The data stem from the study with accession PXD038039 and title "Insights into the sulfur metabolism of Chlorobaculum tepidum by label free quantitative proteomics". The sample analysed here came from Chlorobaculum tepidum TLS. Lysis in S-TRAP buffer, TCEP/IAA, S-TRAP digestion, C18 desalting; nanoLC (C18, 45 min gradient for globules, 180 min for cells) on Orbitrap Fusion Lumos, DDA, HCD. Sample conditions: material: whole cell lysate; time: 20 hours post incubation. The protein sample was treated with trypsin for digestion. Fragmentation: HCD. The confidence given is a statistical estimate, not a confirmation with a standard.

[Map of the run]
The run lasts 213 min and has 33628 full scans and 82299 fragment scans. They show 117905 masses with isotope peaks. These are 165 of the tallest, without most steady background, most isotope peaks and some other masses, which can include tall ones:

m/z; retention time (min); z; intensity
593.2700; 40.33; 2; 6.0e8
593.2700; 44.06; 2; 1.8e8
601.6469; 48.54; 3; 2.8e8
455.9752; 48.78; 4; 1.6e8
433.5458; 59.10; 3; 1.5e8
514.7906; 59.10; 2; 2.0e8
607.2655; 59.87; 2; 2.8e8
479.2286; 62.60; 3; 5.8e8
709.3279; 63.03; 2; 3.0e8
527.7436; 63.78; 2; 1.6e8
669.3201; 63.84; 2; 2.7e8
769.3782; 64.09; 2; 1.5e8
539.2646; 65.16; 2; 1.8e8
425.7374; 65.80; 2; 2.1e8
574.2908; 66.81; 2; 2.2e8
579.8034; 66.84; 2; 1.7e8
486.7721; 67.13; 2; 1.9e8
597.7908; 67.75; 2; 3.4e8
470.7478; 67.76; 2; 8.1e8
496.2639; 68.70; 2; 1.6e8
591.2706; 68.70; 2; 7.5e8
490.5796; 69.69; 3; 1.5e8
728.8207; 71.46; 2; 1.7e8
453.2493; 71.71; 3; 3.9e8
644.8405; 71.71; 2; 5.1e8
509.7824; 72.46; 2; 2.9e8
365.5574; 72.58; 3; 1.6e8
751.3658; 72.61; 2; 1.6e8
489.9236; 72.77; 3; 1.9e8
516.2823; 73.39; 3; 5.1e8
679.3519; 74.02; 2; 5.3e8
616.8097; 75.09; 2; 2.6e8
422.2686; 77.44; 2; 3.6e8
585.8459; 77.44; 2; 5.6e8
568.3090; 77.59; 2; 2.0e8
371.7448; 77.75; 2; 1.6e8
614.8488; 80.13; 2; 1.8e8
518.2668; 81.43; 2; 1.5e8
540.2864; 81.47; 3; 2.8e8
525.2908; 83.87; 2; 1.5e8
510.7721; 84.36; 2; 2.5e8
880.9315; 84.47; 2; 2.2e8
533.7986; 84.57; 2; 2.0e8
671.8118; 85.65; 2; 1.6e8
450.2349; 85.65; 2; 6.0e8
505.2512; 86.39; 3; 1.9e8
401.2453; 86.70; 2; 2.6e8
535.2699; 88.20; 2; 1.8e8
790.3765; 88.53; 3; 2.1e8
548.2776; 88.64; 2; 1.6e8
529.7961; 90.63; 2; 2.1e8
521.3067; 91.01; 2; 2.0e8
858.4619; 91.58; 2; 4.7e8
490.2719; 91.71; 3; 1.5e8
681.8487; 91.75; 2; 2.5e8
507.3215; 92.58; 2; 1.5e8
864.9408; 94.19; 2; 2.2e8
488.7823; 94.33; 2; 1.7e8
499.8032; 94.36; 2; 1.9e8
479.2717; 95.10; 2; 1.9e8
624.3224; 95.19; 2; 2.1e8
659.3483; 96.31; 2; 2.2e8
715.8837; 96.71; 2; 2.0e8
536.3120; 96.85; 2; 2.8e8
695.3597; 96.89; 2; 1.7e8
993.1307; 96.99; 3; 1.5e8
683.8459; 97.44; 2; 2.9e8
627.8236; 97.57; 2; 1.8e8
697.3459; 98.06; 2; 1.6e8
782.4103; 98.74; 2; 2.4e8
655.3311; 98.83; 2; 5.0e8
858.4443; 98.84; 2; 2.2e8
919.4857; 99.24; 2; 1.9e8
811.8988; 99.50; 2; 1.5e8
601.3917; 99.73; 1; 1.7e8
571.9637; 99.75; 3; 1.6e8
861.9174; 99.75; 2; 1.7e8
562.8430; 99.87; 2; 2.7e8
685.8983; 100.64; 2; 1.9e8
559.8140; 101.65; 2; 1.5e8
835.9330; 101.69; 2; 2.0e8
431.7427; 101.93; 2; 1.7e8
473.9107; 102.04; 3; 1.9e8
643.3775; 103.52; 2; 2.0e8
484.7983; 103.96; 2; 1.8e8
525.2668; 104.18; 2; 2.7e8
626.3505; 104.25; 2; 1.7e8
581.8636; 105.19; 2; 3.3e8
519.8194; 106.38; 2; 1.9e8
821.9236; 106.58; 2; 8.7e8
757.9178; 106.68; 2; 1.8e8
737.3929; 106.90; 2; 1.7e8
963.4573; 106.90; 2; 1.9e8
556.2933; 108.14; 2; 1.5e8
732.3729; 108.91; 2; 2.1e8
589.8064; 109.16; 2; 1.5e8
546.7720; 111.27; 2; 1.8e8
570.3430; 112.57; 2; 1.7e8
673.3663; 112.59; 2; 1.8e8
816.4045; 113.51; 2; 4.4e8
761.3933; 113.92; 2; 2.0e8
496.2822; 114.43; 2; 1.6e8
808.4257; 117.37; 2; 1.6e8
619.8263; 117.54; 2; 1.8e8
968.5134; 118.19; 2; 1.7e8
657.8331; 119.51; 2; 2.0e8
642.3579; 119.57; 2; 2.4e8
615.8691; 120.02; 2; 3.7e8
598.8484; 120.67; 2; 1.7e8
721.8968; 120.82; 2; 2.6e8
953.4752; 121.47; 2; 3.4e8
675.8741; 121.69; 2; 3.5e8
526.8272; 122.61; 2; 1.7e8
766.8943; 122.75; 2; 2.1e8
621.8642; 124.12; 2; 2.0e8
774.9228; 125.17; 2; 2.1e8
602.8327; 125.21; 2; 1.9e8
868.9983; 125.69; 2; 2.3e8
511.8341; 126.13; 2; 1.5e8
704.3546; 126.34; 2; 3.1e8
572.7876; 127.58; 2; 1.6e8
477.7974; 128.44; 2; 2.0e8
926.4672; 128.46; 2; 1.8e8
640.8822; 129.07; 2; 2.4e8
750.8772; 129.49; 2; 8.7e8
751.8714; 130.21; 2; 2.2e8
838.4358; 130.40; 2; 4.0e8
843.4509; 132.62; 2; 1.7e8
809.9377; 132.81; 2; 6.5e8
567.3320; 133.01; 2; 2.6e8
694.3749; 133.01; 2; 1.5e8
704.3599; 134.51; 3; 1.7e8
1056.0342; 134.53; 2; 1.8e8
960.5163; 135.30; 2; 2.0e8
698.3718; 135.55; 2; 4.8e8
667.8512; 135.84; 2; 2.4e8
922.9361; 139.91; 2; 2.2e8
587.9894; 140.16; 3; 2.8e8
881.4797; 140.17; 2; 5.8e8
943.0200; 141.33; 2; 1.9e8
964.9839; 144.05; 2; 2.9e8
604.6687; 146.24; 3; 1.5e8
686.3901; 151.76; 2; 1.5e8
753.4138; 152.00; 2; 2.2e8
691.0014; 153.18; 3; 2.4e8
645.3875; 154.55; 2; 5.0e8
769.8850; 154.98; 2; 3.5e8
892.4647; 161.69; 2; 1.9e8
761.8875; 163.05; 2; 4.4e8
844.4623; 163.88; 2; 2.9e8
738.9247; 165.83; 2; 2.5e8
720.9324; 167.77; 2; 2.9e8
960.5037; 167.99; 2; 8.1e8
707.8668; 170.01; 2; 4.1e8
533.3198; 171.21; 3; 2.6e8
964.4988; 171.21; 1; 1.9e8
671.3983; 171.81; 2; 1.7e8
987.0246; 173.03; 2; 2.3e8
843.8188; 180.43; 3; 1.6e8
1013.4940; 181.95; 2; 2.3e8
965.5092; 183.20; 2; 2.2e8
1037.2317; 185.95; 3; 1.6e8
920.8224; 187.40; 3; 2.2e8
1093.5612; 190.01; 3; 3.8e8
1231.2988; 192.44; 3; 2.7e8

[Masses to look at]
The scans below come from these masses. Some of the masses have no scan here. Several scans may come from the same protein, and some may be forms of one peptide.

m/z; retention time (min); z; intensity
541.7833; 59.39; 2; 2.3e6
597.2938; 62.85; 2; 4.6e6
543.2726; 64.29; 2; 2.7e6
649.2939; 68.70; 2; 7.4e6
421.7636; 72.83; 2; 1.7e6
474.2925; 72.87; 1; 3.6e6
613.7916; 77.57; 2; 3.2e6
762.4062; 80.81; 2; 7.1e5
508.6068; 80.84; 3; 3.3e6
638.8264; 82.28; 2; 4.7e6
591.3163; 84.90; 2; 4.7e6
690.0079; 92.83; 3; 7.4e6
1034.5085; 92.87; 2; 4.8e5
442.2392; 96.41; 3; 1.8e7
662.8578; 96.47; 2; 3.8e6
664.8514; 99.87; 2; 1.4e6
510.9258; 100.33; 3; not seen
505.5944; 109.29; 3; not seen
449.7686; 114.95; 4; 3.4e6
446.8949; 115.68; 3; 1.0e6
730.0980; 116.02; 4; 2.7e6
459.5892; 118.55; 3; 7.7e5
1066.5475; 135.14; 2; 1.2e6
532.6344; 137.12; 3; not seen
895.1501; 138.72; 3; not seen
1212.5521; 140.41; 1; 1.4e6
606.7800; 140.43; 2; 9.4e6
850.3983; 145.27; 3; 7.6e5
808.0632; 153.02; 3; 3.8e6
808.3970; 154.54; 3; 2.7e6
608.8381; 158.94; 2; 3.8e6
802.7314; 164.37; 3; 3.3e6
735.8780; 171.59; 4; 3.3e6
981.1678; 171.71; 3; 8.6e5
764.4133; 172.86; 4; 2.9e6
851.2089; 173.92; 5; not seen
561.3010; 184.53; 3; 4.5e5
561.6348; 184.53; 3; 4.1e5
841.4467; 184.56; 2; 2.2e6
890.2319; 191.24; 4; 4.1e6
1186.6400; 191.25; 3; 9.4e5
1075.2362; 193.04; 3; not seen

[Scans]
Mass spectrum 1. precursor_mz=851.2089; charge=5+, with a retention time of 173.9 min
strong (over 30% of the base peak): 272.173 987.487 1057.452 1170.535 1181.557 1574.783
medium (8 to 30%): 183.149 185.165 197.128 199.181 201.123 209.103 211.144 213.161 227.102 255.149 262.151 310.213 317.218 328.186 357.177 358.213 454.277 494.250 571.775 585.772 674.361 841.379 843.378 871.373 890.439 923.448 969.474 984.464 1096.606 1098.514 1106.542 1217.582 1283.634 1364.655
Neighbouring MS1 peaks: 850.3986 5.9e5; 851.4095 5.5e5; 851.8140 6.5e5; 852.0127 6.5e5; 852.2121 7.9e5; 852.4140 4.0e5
Proposed sequence: WIGGHGTSM(ox)GGIIVDAGTFDWGNGKFPLFTEPSEGYHGLK
Confidence in the match: probable, 90%
Marked peaks: y(3)+ = 317.218, y(4)+ = 454.277, y(6)+ = 674.361, y(8)+ = 890.439, y(9)+ = 987.487, y(9)++ = 494.250, y(11)+ = 1217.582, y(12)+ = 1364.655, y(14)+ = 1574.783, b(11)+ = 1057.452, b(12)+ = 1170.535, b(12)++ = 585.772, y(9)-H2O+ = 969.474, y(10)-H2O+ = 1098.514, y(21)-NH3++ = 1181.557, b(12)-CH4SO+ = 1106.542, a(2)+ = 272.173, PL-CO internal = 183.149, IV-CO internal = 185.165, PL internal = 211.144, IV internal = 213.161, EP internal = 227.102, IVD internal = 328.186, FPL internal = 358.213

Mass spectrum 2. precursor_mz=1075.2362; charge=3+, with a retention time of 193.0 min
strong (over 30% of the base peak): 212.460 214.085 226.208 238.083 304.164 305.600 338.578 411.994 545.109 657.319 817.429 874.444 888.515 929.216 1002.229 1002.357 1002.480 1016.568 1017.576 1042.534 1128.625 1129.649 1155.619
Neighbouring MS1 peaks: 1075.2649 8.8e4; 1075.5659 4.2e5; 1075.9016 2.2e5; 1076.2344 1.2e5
Proposed sequence: VEGLRDFGPAISPFNSFM(ox)LLQGLETLSLR
Confidence in the match: probable, 90%
Marked peaks: y(8)+ = 888.515, y(9)+ = 1016.568, y(10)+ = 1129.649, b(7)+ = 817.429, b(8)+ = 874.444, b(10)+ = 1042.534, b(11)+ = 1155.619

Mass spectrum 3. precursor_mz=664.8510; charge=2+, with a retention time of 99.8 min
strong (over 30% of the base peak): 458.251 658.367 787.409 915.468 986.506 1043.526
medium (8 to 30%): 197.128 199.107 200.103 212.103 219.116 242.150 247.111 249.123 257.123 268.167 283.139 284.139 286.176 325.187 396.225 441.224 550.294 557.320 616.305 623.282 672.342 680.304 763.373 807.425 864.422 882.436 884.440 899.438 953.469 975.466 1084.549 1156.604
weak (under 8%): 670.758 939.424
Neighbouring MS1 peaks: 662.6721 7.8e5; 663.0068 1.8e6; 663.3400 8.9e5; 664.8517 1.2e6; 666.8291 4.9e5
Proposed sequence: TALGAQETVPWR
Confidence in the match: confident, 99%
Marked peaks: y(3)+ = 458.251, y(4)+ = 557.320, y(5)+ = 658.367, y(6)+ = 787.409, y(7)+ = 915.468, y(8)+ = 986.506, y(9)+ = 1043.526, y(10)+ = 1156.604, b(3)+ = 286.176, y(3)-NH3+ = 441.224, b(3)-H2O+ = 268.167, b(4)-H2O+ = 325.187, b(5)-H2O+ = 396.225, VP internal = 197.128, AQ internal = 200.103, ALG internal = 242.150, GAQ internal = 257.123, PW internal = 284.139

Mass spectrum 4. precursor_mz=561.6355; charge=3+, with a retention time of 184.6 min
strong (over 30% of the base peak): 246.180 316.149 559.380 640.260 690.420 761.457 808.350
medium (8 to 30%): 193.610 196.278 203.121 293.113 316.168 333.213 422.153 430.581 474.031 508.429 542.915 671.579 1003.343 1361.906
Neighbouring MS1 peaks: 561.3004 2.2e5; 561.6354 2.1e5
Proposed sequence: YEEFAPALAMLLSVK as its M+1 isotope
Confidence in the match: confident, 99%
Marked peaks: y(2)+ = 246.180, y(3)+ = 333.213, y(5)+ = 559.380, y(6)+ = 690.420, y(7)+ = 761.457, b(2)+ = 293.113, b(3)+ = 422.153, b(5)+ = 640.260, b(7)+ = 808.350, LAM internal = 316.168

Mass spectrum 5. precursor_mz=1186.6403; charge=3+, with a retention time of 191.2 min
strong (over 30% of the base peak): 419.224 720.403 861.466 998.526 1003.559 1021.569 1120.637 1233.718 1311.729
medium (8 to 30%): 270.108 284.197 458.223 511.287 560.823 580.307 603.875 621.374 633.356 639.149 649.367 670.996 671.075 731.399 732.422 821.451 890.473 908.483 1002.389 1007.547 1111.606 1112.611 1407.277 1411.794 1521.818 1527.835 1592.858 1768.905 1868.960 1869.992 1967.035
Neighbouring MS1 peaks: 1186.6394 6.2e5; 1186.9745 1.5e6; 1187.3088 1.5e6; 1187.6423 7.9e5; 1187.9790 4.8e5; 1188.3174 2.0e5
Proposed sequence: GILLDHATSLVIGETAVVEDNVSLLHEVTLGGTGK
Confidence in the match: confident, 99%
Marked peaks: y(5)+ = 419.224, y(7)+ = 633.356, y(8)+ = 732.422, y(9)+ = 861.466, y(10)+ = 998.526, y(11)+ = 1111.606, y(13)+ = 1311.729, y(17)+ = 1768.905, y(19)+ = 1967.035, b(3)+ = 284.197, b(6)+ = 649.367, b(7)+ = 720.403, b(8)+ = 821.451, b(9)+ = 908.483, b(10)+ = 1021.569, b(10)++ = 511.287, b(11)+ = 1120.637, b(11)++ = 560.823, b(12)+ = 1233.718, b(9)-H2O+ = 890.473, b(10)-H2O+ = 1003.559, a(6)+ = 621.374, y(11)+ M+1 = 1112.611

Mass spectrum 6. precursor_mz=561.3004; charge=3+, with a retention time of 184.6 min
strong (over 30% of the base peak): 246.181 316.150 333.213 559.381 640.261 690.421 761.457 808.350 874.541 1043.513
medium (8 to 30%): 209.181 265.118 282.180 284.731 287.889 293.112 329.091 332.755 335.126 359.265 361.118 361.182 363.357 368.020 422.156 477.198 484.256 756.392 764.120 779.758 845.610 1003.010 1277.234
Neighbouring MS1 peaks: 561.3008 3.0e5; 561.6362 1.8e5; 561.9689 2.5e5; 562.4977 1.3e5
Proposed sequence: YEEFAPALAMLLSVK
Confidence in the match: confident, 99%
Marked peaks: y(2)+ = 246.181, y(3)+ = 333.213, y(5)+ = 559.381, y(6)+ = 690.421, y(7)+ = 761.457, y(8)+ = 874.541, b(2)+ = 293.112, b(3)+ = 422.156, b(5)+ = 640.261, b(7)+ = 808.350, a(2)+ = 265.118, PAL internal = 282.180, EEFA internal = 477.198, PALAM internal = 484.256

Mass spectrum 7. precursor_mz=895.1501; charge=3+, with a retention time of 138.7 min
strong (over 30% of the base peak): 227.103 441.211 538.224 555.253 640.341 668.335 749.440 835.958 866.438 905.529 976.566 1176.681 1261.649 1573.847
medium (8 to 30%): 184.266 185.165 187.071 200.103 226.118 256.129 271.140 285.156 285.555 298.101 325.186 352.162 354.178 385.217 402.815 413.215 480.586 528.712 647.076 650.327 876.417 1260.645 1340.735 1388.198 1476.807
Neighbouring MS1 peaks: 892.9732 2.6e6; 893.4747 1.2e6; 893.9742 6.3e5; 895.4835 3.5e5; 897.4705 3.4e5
Proposed sequence: VGAGSVVLDDVPPHYTVAGVPAHIVGR as its M+1 isotope
Confidence in the match: probable, 90%
Marked peaks: y(7)+ = 749.440, y(9)+ = 905.529, y(10)+ = 976.566, y(12)+ = 1176.681, y(14)+ = 1476.807, y(15)+ = 1573.847, y(16)++ = 835.958, b(4)+ = 285.156, b(5)-H2O+ = 354.178, AGVP internal = 325.186

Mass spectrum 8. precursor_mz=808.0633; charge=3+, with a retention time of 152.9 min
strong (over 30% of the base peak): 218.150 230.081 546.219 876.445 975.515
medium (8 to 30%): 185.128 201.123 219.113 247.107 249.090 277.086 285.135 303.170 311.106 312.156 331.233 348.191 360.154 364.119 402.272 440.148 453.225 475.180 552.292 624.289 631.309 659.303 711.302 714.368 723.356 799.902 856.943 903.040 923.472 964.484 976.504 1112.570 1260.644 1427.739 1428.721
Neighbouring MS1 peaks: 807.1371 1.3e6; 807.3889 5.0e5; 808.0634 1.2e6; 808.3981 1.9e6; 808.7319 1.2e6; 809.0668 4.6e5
Proposed sequence: ALYM(ox)ESIGNPAFHVPDFDAIAK
Confidence in the match: confident, 99%
Marked peaks: y(2)+ = 218.150, y(3)+ = 331.233, y(4)+ = 402.272, y(8)+ = 876.445, y(9)+ = 975.515, y(10)+ = 1112.570, y(13)+ = 1427.739, y(13)++ = 714.368, y(15)++ = 799.902, y(18)++ = 964.484, b(2)+ = 185.128, b(3)+ = 348.191, b(6)+ = 711.302, y(2)-NH3+ = 201.123, AF internal = 219.113, M(ox)E-CO internal = 249.090, M(ox)E internal = 277.086, FH internal = 285.135, YM(ox) internal = 311.106, VPD internal = 312.156, PDF internal = 360.154, M(ox)ES internal = 364.119, YM(ox)E internal = 440.148, PAFH internal = 453.225, PDFD internal = 475.180, PDFDA internal = 546.219, PAFHV internal = 552.292, PDFDAI internal = 659.303

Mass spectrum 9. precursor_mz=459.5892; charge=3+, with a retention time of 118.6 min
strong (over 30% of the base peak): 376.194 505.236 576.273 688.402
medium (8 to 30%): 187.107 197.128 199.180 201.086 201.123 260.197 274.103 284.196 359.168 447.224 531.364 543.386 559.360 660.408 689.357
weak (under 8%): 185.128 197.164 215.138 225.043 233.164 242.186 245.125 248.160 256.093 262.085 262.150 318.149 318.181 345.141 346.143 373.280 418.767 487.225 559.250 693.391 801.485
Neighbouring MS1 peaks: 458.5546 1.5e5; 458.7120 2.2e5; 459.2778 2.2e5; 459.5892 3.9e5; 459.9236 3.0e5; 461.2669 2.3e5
Proposed sequence: KIFGLEIAENSR
Confidence in the match: confident, 99%
Marked peaks: y(2)+ = 262.150, y(3)+ = 376.194, y(4)+ = 505.236, y(5)+ = 576.273, y(6)+ = 689.357, b(2)+ = 242.186, b(5)+ = 559.360, b(6)+ = 688.402, b(7)+ = 801.485, y(2)-NH3+ = 245.125, y(3)-NH3+ = 359.168, y(4)-H2O+ = 487.225, y(5)-NH3+ = 559.250, a(5)+ = 531.364, a(6)+ = 660.408, IA internal = 185.128, AE internal = 201.086, IFG internal = 318.181, FGLE internal = 447.224

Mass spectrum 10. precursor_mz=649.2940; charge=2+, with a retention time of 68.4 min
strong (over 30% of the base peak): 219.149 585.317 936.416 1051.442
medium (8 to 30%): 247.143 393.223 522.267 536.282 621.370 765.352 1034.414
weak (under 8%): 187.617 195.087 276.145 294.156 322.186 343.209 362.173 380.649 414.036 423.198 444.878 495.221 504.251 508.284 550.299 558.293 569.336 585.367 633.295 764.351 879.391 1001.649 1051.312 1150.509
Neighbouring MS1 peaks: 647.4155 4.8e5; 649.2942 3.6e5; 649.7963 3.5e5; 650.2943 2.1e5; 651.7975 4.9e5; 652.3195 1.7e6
Proposed sequence: FVDGNDQEAFR
Confidence in the match: confident, 99%
Marked peaks: y(2)+ = 322.186, y(3)+ = 393.223, y(4)+ = 522.267, y(6)+ = 765.352, y(7)+ = 879.391, y(8)+ = 936.416, y(9)+ = 1051.442, y(10)+ = 1150.509, b(2)+ = 247.143, b(3)+ = 362.173, y(4)-H2O+ = 504.251, y(5)-NH3+ = 633.295, y(9)-NH3+ = 1034.414, a(2)+ = 219.149

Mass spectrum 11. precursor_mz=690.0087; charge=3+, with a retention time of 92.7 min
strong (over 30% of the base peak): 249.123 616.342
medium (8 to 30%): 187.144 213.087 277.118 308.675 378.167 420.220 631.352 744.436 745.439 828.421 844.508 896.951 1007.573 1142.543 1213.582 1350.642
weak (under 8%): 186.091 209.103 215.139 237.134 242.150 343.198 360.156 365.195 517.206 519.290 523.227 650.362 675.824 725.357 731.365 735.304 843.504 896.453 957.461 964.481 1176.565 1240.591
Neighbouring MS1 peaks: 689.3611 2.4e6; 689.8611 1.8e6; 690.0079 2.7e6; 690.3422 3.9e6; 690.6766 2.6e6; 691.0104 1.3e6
Proposed sequence: FETLQVHAGQEPDPVTGSR
Confidence in the match: confident, 99%
Marked peaks: y(4)+ = 420.220, y(5)+ = 519.290, y(6)+ = 616.342, y(6)++ = 308.675, y(7)+ = 731.365, y(8)+ = 828.421, y(9)+ = 957.461, y(11)+ = 1142.543, y(12)+ = 1213.582, y(13)+ = 1350.642, y(13)++ = 675.824, y(14)++ = 725.357, y(17)++ = 896.453, b(2)+ = 277.118, b(3)+ = 378.167, b(11)+ = 1240.591, b(3)-H2O+ = 360.156, a(2)+ = 249.123, TL-CO internal = 187.144, HA internal = 209.103, PD internal = 213.087, TL internal = 215.139, VH internal = 237.134, LQ internal = 242.150, TLQ internal = 343.198, QVH internal = 365.195, y(17)++ M+1 = 896.951

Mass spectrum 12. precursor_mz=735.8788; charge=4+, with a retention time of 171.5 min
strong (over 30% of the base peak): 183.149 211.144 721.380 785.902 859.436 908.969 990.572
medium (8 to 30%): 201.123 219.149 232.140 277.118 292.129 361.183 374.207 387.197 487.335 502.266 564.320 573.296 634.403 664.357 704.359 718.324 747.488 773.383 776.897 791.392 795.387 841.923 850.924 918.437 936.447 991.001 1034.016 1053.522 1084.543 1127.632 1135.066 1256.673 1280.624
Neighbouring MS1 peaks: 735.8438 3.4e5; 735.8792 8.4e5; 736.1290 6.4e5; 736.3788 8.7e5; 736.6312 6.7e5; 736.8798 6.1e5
Proposed sequence: AVPIYQTTSYVFENAEHGADLFALRK
Confidence in the match: confident, 99%
Marked peaks: y(4)+ = 487.335, y(5)+ = 634.403, y(6)+ = 747.488, y(9)+ = 990.572, y(10)+ = 1127.632, y(10)++ = 564.320, y(11)+ = 1256.673, y(12)++ = 664.357, y(13)++ = 721.380, y(14)++ = 785.902, y(15)++ = 859.436, y(15)+++ = 573.296, y(16)++ = 908.969, y(18)++ = 1034.016, y(19)++ = 1084.543, y(20)++ = 1135.066, y(22)++ = 1280.624, y(14)-H2O++ = 776.897, y(15)-NH3++ = 850.924, PI-CO internal = 183.149, PI internal = 211.144, FE internal = 277.118, YQ internal = 292.129, PIY internal = 374.207, PIYQ internal = 502.266, PIYQTT internal = 704.359

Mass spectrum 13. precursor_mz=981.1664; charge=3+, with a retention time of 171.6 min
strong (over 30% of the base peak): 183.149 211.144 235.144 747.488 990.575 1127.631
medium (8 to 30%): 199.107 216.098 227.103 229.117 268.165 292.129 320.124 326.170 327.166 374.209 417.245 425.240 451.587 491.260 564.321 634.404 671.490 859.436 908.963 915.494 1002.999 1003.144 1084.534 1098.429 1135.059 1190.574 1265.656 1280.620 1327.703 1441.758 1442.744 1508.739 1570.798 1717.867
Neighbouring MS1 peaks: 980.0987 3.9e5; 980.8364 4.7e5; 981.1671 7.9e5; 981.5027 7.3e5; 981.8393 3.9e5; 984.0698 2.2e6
Proposed sequence: AVPIYQTTSYVFENAEHGADLFALRK as its M+1 isotope
Confidence in the match: confident, 99%
Marked peaks: y(5)+ = 634.404, y(6)+ = 747.488, y(9)+ = 990.575, y(10)+ = 1127.631, y(10)++ = 564.321, y(12)+ = 1327.703, y(13)+ = 1441.758, y(14)+ = 1570.798, y(15)+ = 1717.867, y(15)++ = 859.436, y(16)++ = 908.963, y(19)++ = 1084.534, y(20)++ = 1135.059, y(22)++ = 1280.620, b(3)+ = 268.165, y(21)-NH3++ = 1190.574, PI-CO internal = 183.149, PI internal = 211.144, DL internal = 229.117, YQ internal = 292.129, PIY internal = 374.209

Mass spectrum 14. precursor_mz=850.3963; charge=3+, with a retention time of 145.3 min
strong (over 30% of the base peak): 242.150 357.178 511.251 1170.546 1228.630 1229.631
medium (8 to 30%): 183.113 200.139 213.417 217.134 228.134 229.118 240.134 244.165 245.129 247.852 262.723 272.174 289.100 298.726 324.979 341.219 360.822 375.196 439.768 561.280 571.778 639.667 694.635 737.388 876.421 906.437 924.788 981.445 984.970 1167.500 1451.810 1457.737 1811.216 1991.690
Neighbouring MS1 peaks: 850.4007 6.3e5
Proposed sequence: WIGGHGTSM(ox)GGIIVDAGTFDWGNGK
Confidence in the match: possible, 60%
Marked peaks: y(4)+ = 375.196, y(5)+ = 561.280, y(9)+ = 981.445, y(11)+ = 1167.500, b(12)+ = 1170.546, a(2)+ = 272.174

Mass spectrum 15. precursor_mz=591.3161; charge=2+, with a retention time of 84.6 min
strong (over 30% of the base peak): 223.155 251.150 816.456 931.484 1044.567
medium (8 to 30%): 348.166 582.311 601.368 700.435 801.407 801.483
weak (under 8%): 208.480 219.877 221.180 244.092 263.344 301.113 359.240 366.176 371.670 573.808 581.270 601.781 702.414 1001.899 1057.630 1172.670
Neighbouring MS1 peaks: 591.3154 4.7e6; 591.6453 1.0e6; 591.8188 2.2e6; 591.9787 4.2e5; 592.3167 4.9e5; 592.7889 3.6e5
Proposed sequence: HLDNTLELAR
Confidence in the match: confident, 99%
Marked peaks: y(3)+ = 359.240, y(5)+ = 601.368, y(6)+ = 702.414, y(7)+ = 816.456, y(8)+ = 931.484, y(9)+ = 1044.567, b(2)+ = 251.150, b(3)+ = 366.176, b(5)+ = 581.270, b(3)-H2O+ = 348.166, a(2)+ = 223.155, precursor-H2O++ = 582.311
Looks chimeric with: AVADNEDQKTGIEIIR [z=3] - y(6)+ = 700.435, y(7)+ = 801.483, y(9)+ = 1057.630, y(10)+ = 1172.670

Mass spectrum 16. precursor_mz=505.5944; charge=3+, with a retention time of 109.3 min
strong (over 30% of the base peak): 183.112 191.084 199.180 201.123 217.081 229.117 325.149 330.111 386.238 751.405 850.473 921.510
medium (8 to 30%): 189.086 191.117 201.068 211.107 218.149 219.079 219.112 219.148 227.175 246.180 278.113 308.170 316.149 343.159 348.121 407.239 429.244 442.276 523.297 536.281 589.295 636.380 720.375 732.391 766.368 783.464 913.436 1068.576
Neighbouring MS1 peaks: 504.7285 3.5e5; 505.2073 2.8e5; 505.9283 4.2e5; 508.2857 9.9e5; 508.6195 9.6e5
Proposed sequence: MSEVFAVDIHPAAK
Confidence in the match: confident, 99%
Marked peaks: y(2)+ = 218.149, y(4)+ = 386.238, y(5)+ = 523.297, y(6)+ = 636.380, y(7)+ = 751.405, y(8)+ = 850.473, y(9)+ = 921.510, y(10)+ = 1068.576, b(2)+ = 219.079, b(3)+ = 348.121, y(2)-NH3+ = 201.123, b(2)-H2O+ = 201.068, b(3)-H2O+ = 330.111, a(2)+ = 191.084, SE-CO internal = 189.086, FA-CO internal = 191.117, EV-H2O internal = 211.107, SE internal = 217.081, FA internal = 219.112, EV internal = 229.117, SEV internal = 316.149

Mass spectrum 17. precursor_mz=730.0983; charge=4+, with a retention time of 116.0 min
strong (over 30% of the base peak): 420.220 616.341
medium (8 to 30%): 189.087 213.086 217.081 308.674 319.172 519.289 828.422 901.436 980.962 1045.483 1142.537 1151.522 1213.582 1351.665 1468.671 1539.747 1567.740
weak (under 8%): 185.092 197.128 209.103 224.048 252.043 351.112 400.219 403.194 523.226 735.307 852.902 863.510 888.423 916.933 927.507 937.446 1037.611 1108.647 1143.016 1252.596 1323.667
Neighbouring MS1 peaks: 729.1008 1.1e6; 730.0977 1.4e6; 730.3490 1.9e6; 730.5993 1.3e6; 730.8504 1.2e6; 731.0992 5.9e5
Against scan 11, the neutral mass is about 849.36 Da heavier. Recurring here: scan 11's y(4)+, y(5)+, y(6)+, y(6)++, y(8)+, y(11)+ and y(12)+.
Proposed sequence: SEDNTFRFETLQVHAGQEPDPVTGSR
Confidence in the match: probable, 90%
Marked peaks: y(3)+ = 319.172, y(4)+ = 420.220, y(5)+ = 519.289, y(6)+ = 616.341, y(6)++ = 308.674, y(8)+ = 828.422, y(11)+ = 1142.537, y(12)+ = 1213.582, b(2)+ = 217.081, b(12)+ = 1468.671, b(13)+ = 1567.740, b(14)++ = 852.902, b(15)++ = 888.423, b(16)++ = 916.933, b(17)++ = 980.962, b(18)++ = 1045.483, b(20)++ = 1151.522, y(4)-NH3+ = 403.194, b(20)-NH3++ = 1143.016, a(2)+ = 189.087, a(13)+ = 1539.747, PD-CO internal = 185.092, PV internal = 197.128, HA internal = 209.103, PD internal = 213.086

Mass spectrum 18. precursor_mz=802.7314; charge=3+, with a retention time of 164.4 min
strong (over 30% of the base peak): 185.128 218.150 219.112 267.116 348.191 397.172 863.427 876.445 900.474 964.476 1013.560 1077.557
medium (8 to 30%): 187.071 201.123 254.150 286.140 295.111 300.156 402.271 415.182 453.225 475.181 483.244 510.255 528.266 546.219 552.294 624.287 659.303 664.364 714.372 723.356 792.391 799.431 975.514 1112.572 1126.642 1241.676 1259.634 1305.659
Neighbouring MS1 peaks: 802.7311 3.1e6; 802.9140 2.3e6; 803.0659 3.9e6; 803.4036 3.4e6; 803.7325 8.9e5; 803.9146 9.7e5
Relative to scan 8, the neutral mass is about 16.00 Da lighter. The peaks in common include that scan's b(3)+, y(2)+, y(4)+, y(8)+, y(9)+, y(10)+, y(13)++ and y(18)++.
Proposed sequence: ALYMESIGNPAFHVPDFDAIAK
Confidence in the match: confident, 99%
Marked peaks: y(2)+ = 218.150, y(4)+ = 402.271, y(6)+ = 664.364, y(8)+ = 876.445, y(9)+ = 975.514, y(10)+ = 1112.572, y(11)+ = 1259.634, y(13)++ = 714.372, y(18)++ = 964.476, b(2)+ = 185.128, b(3)+ = 348.191, y(2)-NH3+ = 201.123, PAFH internal = 453.225, PDFD internal = 475.181, PDFDA internal = 546.219, PAFHV internal = 552.294, PDFDAI internal = 659.303
Looks chimeric with: EGIDLLTAEDILM(ox)R [z=2] - b(2)+ = 187.071, b(3)+ = 300.156, b(4)+ = 415.182, b(5)+ = 528.266, y(6)+ = 792.391, y(7)+ = 863.427, y(9)+ = 1077.557

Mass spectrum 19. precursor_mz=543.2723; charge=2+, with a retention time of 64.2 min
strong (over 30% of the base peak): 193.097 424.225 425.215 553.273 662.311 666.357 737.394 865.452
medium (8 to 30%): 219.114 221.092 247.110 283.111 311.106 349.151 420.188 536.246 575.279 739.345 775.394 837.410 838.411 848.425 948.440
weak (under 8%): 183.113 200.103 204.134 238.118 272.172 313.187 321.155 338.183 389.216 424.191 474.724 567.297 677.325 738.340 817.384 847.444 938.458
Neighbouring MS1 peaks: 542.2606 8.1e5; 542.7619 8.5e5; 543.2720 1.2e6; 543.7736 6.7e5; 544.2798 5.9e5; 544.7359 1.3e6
Proposed sequence: GYQALQSYR
Confidence in the match: confident, 99%
Marked peaks: y(2)+ = 338.183, y(3)+ = 425.215, y(4)+ = 553.273, y(5)+ = 666.357, y(6)+ = 737.394, y(7)+ = 865.452, b(2)+ = 221.092, b(3)+ = 349.151, b(4)+ = 420.188, y(4)-NH3+ = 536.246, y(7)-H2O+ = 847.444, y(7)-NH3+ = 848.425, y(7)-H2O++ = 424.225, a(2)+ = 193.097, a(3)+ = 321.155, QA internal = 200.103, QAL internal = 313.187
Looks chimeric with: M(ox)YLSGEVDR [z=2] - b(2)+ = 311.106, y(3)+ = 389.216, b(3)+ = 424.191, y(5)+ = 575.279, y(6)+ = 662.311, y(7)+ = 775.394, y(8)+ = 938.458

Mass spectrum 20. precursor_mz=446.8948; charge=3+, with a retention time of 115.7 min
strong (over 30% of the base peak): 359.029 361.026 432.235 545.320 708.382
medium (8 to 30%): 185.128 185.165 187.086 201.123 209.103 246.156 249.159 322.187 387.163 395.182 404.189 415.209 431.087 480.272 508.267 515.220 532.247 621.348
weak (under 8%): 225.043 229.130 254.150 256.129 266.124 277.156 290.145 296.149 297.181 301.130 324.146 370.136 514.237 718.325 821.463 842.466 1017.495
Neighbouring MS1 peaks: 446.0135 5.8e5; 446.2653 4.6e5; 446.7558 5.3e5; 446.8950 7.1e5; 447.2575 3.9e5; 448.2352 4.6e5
Proposed sequence: LAHWLWQNDR
Confidence in the match: confident, 99%
Marked peaks: y(2)+ = 290.145, y(3)+ = 404.189, y(4)+ = 532.247, y(5)+ = 718.325, y(7)+ = 1017.495, b(2)+ = 185.128, b(3)+ = 322.187, b(4)+ = 508.267, b(5)+ = 621.348, y(3)-NH3+ = 387.163, y(4)-H2O+ = 514.237, y(4)-NH3+ = 515.220, a(4)+ = 480.272, AHW internal = 395.182
Looks chimeric with: ALYLWAR [z=2] - y(2)+ = 246.156, y(3)+ = 432.235, y(4)+ = 545.320, y(5)+ = 708.382, y(6)+ = 821.463

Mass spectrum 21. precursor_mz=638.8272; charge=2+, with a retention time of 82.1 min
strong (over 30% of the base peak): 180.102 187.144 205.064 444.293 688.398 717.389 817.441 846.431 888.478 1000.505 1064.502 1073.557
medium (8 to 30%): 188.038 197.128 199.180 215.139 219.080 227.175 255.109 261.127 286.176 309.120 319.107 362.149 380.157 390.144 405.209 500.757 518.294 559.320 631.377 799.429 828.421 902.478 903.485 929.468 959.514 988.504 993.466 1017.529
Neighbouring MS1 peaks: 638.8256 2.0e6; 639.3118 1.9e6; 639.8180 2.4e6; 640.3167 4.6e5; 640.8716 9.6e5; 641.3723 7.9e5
Proposed sequence: LM(ox)NPTTDVLEK
Confidence in the match: possible, 60%
Marked peaks: y(8)+ = 902.478, b(2)+ = 261.127, b(2)-CH4SO+ = 197.128
Looks chimeric with: GM(ox)NAAEGILTER [z=2] - b(2)+ = 205.064, b(3)+ = 319.107, b(4)+ = 390.144, y(3)+ = 405.209, y(4)+ = 518.294, y(5)+ = 631.377, y(6)+ = 688.398, y(7)+ = 817.441, y(8)+ = 888.478, y(9)+ = 959.514, y(10)+ = 1073.557

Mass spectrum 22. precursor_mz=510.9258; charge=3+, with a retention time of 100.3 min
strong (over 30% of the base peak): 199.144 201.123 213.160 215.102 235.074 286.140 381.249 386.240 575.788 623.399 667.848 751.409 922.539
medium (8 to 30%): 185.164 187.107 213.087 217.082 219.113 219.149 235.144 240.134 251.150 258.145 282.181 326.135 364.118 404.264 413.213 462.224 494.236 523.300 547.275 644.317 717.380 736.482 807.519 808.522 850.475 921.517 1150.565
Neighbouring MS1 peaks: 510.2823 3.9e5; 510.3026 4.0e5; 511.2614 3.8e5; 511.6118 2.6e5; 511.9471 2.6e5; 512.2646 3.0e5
Compared with scan 16, the neutral mass is about 15.99 Da heavier. Recurring here: that scan's y(4)+, y(5)+, y(7)+, y(8)+ and y(9)+. Shifted by that mass: that scan's b(2)+ to 235.074, b(3)+ to 364.118.
Proposed sequence: M(ox)SEVFAVDIHPAAK
Confidence in the match: confident, 99%
Marked peaks: y(4)+ = 386.240, y(5)+ = 523.300, y(7)+ = 751.409, y(8)+ = 850.475, y(9)+ = 921.517, b(2)+ = 235.074, b(3)+ = 364.118, y(2)-NH3+ = 201.123, PAA internal = 240.134, AVD internal = 286.140

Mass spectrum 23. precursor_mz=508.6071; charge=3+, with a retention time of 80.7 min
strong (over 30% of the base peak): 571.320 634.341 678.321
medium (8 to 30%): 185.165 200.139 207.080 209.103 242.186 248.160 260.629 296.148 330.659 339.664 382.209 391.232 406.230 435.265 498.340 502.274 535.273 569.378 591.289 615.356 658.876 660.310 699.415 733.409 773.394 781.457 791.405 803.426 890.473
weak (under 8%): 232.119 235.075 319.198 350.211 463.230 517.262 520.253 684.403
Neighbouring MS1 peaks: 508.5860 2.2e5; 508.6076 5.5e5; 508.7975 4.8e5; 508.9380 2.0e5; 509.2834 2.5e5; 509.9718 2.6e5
Proposed sequence: PIDHGASIVVESATK
Confidence in the match: confident, 99%
Marked peaks: y(2)+ = 248.160, y(3)+ = 319.198, y(4)+ = 406.230, y(5)+ = 535.273, y(6)+ = 634.341, y(7)+ = 733.409, b(4)+ = 463.230, b(4)++ = 232.119, b(5)+ = 520.253, b(5)++ = 260.629, b(6)+ = 591.289, b(6)++ = 296.148, b(7)+ = 678.321, b(7)++ = 339.664, b(8)+ = 791.405, b(9)+ = 890.473, y(5)-H2O+ = 517.262, b(7)-H2O+ = 660.310, b(7)-H2O++ = 330.659, b(8)-H2O+ = 773.394

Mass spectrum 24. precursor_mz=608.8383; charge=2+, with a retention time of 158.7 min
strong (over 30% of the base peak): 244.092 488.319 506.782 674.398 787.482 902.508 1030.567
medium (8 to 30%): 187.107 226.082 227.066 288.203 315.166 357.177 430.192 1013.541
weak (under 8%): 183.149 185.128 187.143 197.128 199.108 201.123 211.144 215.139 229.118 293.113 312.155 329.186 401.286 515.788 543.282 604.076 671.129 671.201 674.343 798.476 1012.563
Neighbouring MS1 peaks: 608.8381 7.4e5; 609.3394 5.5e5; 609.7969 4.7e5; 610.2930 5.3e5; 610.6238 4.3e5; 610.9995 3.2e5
Proposed sequence: SVQDIWSLIR
Confidence in the match: confident, 99%
Marked peaks: y(2)+ = 288.203, y(3)+ = 401.286, y(4)+ = 488.319, y(5)+ = 674.398, y(6)+ = 787.482, y(7)+ = 902.508, y(8)+ = 1030.567, y(8)++ = 515.788, b(2)+ = 187.107, b(3)+ = 315.166, b(4)+ = 430.192, b(5)+ = 543.282, y(5)-NH3++ = 329.186, y(8)-H2O+ = 1012.563, y(8)-NH3+ = 1013.541, y(8)-H2O++ = 506.782, SL internal = 201.123, DI internal = 229.118, QD internal = 244.092, QDI internal = 357.177

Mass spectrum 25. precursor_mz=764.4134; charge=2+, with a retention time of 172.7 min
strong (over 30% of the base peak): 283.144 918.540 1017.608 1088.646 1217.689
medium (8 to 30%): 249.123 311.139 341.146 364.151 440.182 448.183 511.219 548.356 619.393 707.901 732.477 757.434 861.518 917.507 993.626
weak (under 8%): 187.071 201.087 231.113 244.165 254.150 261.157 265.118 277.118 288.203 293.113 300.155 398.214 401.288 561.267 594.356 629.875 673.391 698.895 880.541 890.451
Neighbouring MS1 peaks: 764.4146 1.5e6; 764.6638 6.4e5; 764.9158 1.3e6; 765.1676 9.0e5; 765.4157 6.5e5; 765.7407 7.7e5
Proposed sequence: FYEAVGELAFIIR
Confidence in the match: confident, 99%
Marked peaks: y(2)+ = 288.203, y(3)+ = 401.288, y(4)+ = 548.356, y(5)+ = 619.393, y(6)+ = 732.477, y(7)+ = 861.518, y(8)+ = 918.540, y(9)+ = 1017.608, y(10)+ = 1088.646, y(11)+ = 1217.689, b(2)+ = 311.139, b(3)+ = 440.182, b(4)+ = 511.219, a(2)+ = 283.144, GE internal = 187.071, EA internal = 201.087, YE-CO internal = 265.118, YE internal = 293.113, EAV internal = 300.155, YEA internal = 364.151
Looks chimeric with: RIPGFPIVLHGASSVPQDLVQM(ox)INAHGGK [z=4] - y(3)+ = 261.157, y(4)+ = 398.214, b(8)+ = 880.541, b(9)+ = 993.626

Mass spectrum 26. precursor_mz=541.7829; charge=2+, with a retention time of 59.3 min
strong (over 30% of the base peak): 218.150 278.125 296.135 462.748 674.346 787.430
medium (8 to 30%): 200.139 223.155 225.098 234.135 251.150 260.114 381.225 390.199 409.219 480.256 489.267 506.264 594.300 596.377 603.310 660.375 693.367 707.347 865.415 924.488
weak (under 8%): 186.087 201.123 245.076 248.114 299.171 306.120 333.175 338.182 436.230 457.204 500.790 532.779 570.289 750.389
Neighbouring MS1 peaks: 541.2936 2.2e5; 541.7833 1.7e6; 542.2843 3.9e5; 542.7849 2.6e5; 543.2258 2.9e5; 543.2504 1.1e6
Proposed sequence: ASHLANVGDAK
Confidence in the match: confident, 99%
Marked peaks: y(2)+ = 218.150, y(3)+ = 333.175, y(4)+ = 390.199, y(5)+ = 489.267, y(6)+ = 603.310, y(7)+ = 674.346, y(8)+ = 787.430, y(9)+ = 924.488, y(9)++ = 462.748, y(10)++ = 506.264, b(3)+ = 296.135, b(4)+ = 409.219, b(5)+ = 480.256, b(6)+ = 594.300, b(7)+ = 693.367, b(8)+ = 750.389, b(9)+ = 865.415, y(2)-H2O+ = 200.139, y(2)-NH3+ = 201.123, b(3)-H2O+ = 278.125, b(7)-H2O++ = 338.182, a(4)+ = 381.225, precursor-H2O++ = 532.779, AN internal = 186.087, HL-CO internal = 223.155, SH internal = 225.098, HL internal = 251.150, LAN internal = 299.171, HLAN internal = 436.230

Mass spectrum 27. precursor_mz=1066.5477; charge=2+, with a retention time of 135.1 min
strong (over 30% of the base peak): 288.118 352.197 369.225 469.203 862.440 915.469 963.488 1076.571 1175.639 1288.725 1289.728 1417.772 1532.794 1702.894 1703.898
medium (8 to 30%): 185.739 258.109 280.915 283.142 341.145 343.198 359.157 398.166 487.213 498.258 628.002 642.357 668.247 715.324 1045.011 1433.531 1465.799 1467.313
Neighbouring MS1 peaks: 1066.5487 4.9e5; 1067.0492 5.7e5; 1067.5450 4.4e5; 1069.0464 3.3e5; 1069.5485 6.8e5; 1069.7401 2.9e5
Proposed sequence: TADAAGIDEIVITGYTATPPR
Confidence in the match: confident, 99%
Marked peaks: y(3)+ = 369.225, y(6)+ = 642.357, y(8)+ = 862.440, y(9)+ = 963.488, y(10)+ = 1076.571, y(11)+ = 1175.639, y(12)+ = 1288.725, y(13)+ = 1417.772, y(14)+ = 1532.794, y(16)+ = 1702.894, b(3)+ = 288.118, b(4)+ = 359.157, b(6)+ = 487.213, b(8)+ = 715.324, y(3)-NH3+ = 352.197, b(4)-H2O+ = 341.145, b(6)-H2O+ = 469.203, ADA internal = 258.109, y(12)+ M+1 = 1289.728, y(16)+ M+1 = 1703.898

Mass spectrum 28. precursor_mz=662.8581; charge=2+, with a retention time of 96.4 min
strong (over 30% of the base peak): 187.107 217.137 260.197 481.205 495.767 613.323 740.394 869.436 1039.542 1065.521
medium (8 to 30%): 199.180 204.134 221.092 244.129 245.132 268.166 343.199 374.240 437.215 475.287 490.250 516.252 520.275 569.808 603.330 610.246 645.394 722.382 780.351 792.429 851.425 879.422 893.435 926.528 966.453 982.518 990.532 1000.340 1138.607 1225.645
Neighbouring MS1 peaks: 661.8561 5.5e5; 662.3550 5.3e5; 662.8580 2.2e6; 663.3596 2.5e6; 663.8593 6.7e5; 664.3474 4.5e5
Proposed sequence: VSVGIEHIDDIK
Confidence in the match: confident, 99%
Marked peaks: y(2)+ = 260.197, y(4)+ = 490.250, y(5)+ = 603.330, y(6)+ = 740.394, y(7)+ = 869.436, y(8)+ = 982.518, y(9)+ = 1039.542, y(9)++ = 520.275, y(10)+ = 1138.607, y(10)++ = 569.808, y(11)+ = 1225.645, y(11)++ = 613.323, b(2)+ = 187.107, b(4)+ = 343.199, b(7)+ = 722.382, b(10)+ = 1065.521, y(7)-H2O+ = 851.425, b(3)-H2O+ = 268.166, SVG internal = 244.129, GIEH internal = 437.215, HIDD internal = 481.205
Looks chimeric with: YGIPTM(ox)AVTAVGK [z=2] - y(2)+ = 204.134, b(2)+ = 221.092, y(4)+ = 374.240, y(5)+ = 475.287, y(7)+ = 645.394, y(8)+ = 792.429, y(10)+ = 990.532

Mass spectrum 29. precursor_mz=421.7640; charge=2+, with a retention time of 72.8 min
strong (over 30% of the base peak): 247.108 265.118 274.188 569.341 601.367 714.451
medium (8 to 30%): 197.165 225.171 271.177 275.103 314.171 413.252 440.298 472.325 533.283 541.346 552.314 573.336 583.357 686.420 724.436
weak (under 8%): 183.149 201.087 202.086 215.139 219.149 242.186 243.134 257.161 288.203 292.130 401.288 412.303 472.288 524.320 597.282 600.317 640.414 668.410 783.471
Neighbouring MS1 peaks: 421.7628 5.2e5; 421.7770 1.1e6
Proposed sequence: RLGIEVR
Confidence in the match: confident, 99%
Marked peaks: y(2)+ = 274.188, y(5)+ = 573.336, y(6)+ = 686.420, b(4)+ = 440.298, b(5)+ = 569.341, b(6)+ = 668.410, y(2)-NH3+ = 257.161, b(5)-NH3+ = 552.314, a(4)+ = 412.303, a(5)+ = 541.346, a(6)+ = 640.414, precursor-NH3++ = 413.252
Looks chimeric with: KIEAIIR [z=2] - b(2)+ = 242.186, y(2)+ = 288.203, y(3)+ = 401.288, y(4)+ = 472.325, y(5)+ = 601.367, y(6)+ = 714.451

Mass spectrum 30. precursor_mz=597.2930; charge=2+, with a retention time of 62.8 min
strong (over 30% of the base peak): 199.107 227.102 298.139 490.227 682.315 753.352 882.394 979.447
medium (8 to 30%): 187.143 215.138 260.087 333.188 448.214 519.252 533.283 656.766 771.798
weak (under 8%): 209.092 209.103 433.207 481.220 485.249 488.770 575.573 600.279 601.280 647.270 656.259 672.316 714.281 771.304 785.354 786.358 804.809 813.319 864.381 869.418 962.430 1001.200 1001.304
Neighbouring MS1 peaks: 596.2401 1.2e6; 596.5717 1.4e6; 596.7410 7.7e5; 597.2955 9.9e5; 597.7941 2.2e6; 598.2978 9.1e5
Proposed sequence: LTPEAYADSAR
Confidence in the match: confident, 99%
Marked peaks: y(3)+ = 333.188, y(4)+ = 448.214, y(5)+ = 519.252, y(6)+ = 682.315, y(7)+ = 753.352, y(8)+ = 882.394, y(9)+ = 979.447, y(9)++ = 490.227, b(2)+ = 215.138, y(8)-H2O+ = 864.381, y(9)-H2O++ = 481.220, a(2)+ = 187.143, TP internal = 199.107, PE-H2O internal = 209.092, PE internal = 227.102, PEA internal = 298.139, PEAYAD internal = 647.270
Looks chimeric with: SGDM(ox)NADYFR [z=2] - b(3)+ = 260.087, y(3)+ = 485.249, y(4)+ = 600.279, y(6)+ = 785.354

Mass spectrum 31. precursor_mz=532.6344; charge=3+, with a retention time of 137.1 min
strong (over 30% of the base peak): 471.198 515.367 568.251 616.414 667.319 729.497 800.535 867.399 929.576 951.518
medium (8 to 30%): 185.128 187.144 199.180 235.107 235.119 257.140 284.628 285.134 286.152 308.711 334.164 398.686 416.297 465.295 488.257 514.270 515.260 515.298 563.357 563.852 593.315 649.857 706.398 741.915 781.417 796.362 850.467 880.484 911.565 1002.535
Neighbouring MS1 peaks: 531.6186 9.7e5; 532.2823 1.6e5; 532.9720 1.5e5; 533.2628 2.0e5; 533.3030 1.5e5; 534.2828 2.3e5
Proposed sequence: HFADPVEAITVLKR
Confidence in the match: confident, 99%
Marked peaks: y(3)+ = 416.297, y(4)+ = 515.367, y(5)+ = 616.414, y(5)++ = 308.711, y(6)+ = 729.497, y(7)+ = 800.535, y(8)+ = 929.576, y(8)++ = 465.295, y(10)++ = 563.357, b(2)+ = 285.134, b(4)+ = 471.198, b(5)+ = 568.251, b(5)++ = 284.628, b(6)+ = 667.319, b(6)++ = 334.164, b(7)+ = 796.362, b(7)++ = 398.686, b(8)+ = 867.399, y(8)-H2O+ = 911.565, a(2)+ = 257.140, AI internal = 185.128

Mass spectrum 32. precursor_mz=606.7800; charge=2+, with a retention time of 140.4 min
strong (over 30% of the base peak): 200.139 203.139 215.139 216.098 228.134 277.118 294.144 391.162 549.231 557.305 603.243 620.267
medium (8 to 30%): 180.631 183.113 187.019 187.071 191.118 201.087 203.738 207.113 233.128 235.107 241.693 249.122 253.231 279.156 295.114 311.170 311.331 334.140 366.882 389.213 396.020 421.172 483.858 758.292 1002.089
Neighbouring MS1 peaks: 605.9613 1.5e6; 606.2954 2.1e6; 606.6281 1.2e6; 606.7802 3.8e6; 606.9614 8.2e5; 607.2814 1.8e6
Proposed sequence: ADFSQAFENLA
Confidence in the match: confident, 99%
Marked peaks: y(2)+ = 203.139, b(2)+ = 187.071, b(3)+ = 334.140, b(4)+ = 421.172, b(5)+ = 549.231, b(6)+ = 620.267, b(6)-NH3+ = 603.243, FEN internal = 391.162

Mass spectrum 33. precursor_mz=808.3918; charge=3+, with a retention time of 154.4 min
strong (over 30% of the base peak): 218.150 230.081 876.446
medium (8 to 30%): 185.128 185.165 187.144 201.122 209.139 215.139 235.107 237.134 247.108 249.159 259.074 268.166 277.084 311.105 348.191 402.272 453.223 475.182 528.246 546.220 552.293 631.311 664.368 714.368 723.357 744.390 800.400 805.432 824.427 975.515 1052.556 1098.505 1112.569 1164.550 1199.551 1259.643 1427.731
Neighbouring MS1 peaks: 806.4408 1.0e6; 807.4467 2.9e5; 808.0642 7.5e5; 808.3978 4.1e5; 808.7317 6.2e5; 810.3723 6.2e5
Compared with scan 8, this peptide measures about 0.99 Da heavier. The peaks in common include that scan's b(3)+, y(2)+, y(4)+, y(8)+, y(9)+, y(10)+, y(13)+ and y(13)++. Shifted by that mass, divided by the ion's charge: scan 8's y(15)++ to 800.400.
Proposed sequence: ALYM(ox)ESIGN(deam)PAFHVPDFDAIAK
Confidence in the match: probable, 95%
Marked peaks: y(2)+ = 218.150, y(4)+ = 402.272, y(6)+ = 664.368, y(8)+ = 876.446, y(9)+ = 975.515, y(10)+ = 1112.569, y(11)+ = 1259.643, y(13)+ = 1427.731, y(13)++ = 714.368, y(15)++ = 800.400, b(2)+ = 185.128, b(3)+ = 348.191, y(2)-NH3+ = 201.122, HV-CO internal = 209.139, HV internal = 237.134, M(ox)E-H2O internal = 259.074, M(ox)E internal = 277.084, YM(ox) internal = 311.105, PAFH internal = 453.223, PDFD internal = 475.182, PDFDA internal = 546.220, PAFHV internal = 552.293

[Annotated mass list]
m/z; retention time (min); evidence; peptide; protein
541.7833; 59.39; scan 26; ASHLANVGDAK; cysD
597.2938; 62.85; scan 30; LTPEAYADSAR; SpoU rRNA methylase family protein (Q8KD02)
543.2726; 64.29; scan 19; GYQALQSYR; cysE
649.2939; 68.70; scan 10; FVDGNDQEAFR; cysD
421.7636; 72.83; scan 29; RLGIEVR; cysD
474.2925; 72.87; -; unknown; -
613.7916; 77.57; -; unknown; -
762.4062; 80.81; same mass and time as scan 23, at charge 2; PIDHGASIVVESATK; cysD
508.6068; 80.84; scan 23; PIDHGASIVVESATK; cysD
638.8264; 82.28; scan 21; LM(ox)NPTTDVLEK (uncertain); cysD, if the peptide is right
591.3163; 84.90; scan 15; HLDNTLELAR; cysD
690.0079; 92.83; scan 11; FETLQVHAGQEPDPVTGSR; cysD
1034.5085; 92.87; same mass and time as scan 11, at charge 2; FETLQVHAGQEPDPVTGSR; cysD
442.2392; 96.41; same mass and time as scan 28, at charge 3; VSVGIEHIDDIK; cysD
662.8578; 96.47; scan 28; VSVGIEHIDDIK; cysD
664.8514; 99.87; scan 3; TALGAQETVPWR; SpoU rRNA methylase family protein (Q8KD02)
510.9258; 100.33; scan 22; M(ox)SEVFAVDIHPAAK; cysE
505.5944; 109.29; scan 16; MSEVFAVDIHPAAK; cysE
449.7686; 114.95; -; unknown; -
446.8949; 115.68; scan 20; LAHWLWQNDR; cysE
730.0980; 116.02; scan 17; SEDNTFRFETLQVHAGQEPDPVTGSR; cysD
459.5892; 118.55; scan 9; KIFGLEIAENSR; SpoU rRNA methylase family protein (Q8KD02)
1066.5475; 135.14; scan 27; TADAAGIDEIVITGYTATPPR; SpoU rRNA methylase family protein (Q8KD02)
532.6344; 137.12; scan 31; HFADPVEAITVLKR; SpoU rRNA methylase family protein (Q8KD02)
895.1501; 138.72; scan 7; VGAGSVVLDDVPPHYTVAGVPAHIVGR as its M+1 isotope; cysE
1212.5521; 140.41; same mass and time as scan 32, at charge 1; ADFSQAFENLA; cysD
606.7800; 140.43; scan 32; ADFSQAFENLA; cysD
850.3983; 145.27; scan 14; WIGGHGTSM(ox)GGIIVDAGTFDWGNGK (uncertain); cysD, if the peptide is right
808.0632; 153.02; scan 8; ALYM(ox)ESIGNPAFHVPDFDAIAK; cysD
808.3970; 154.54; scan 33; ALYM(ox)ESIGN(deam)PAFHVPDFDAIAK; cysD
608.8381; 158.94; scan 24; SVQDIWSLIR; cysE
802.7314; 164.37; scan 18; ALYMESIGNPAFHVPDFDAIAK; cysD
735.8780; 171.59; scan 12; AVPIYQTTSYVFENAEHGADLFALRK; cysD
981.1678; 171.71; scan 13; AVPIYQTTSYVFENAEHGADLFALRK as its M+1 isotope; cysD
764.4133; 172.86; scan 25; FYEAVGELAFIIR; cysD
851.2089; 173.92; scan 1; WIGGHGTSM(ox)GGIIVDAGTFDWGNGKFPLFTEPSEGYHGLK; cysD
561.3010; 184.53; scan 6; YEEFAPALAMLLSVK; cysE
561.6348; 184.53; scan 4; YEEFAPALAMLLSVK as its M+1 isotope; cysE
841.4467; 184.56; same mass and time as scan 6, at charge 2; YEEFAPALAMLLSVK; cysE
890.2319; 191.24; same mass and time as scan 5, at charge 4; GILLDHATSLVIGETAVVEDNVSLLHEVTLGGTGK; cysE
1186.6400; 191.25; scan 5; GILLDHATSLVIGETAVVEDNVSLLHEVTLGGTGK; cysE
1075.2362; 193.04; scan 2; VEGLRDFGPAISPFNSFM(ox)LLQGLETLSLR; cysD

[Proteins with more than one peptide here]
- Scans 1, 2, 8, 10, 11, 12, 13, 15, 17, 18, 23, 25, 26, 28, 29, 32 and 33: 14 peptides of O-acetylhomoserine (Thiol)-lyase (cysD, Q8KES8). These scans cover residues 2-53, 126-143, 152-173, 197-264, 267-295, 299-308, 366-376 and 407-429 of its 429 residues. Scans 14 and 21 may belong here too.
- Scans 3, 9, 27, 30 and 31: 5 peptides of SpoU rRNA methylase family protein (CT1255, Q8KD02). These scans cover residues 4-14, 36-56, 62-87 and 91-102 of its 169 residues.
- Scans 4, 5, 6, 7, 16, 19, 20, 22 and 24: 7 peptides of Serine acetyltransferase (cysE, Q8KCI5). These scans cover residues 2-11, 35-49, 104-122, 133-146, 150-184 and 217-243 of its 273 residues.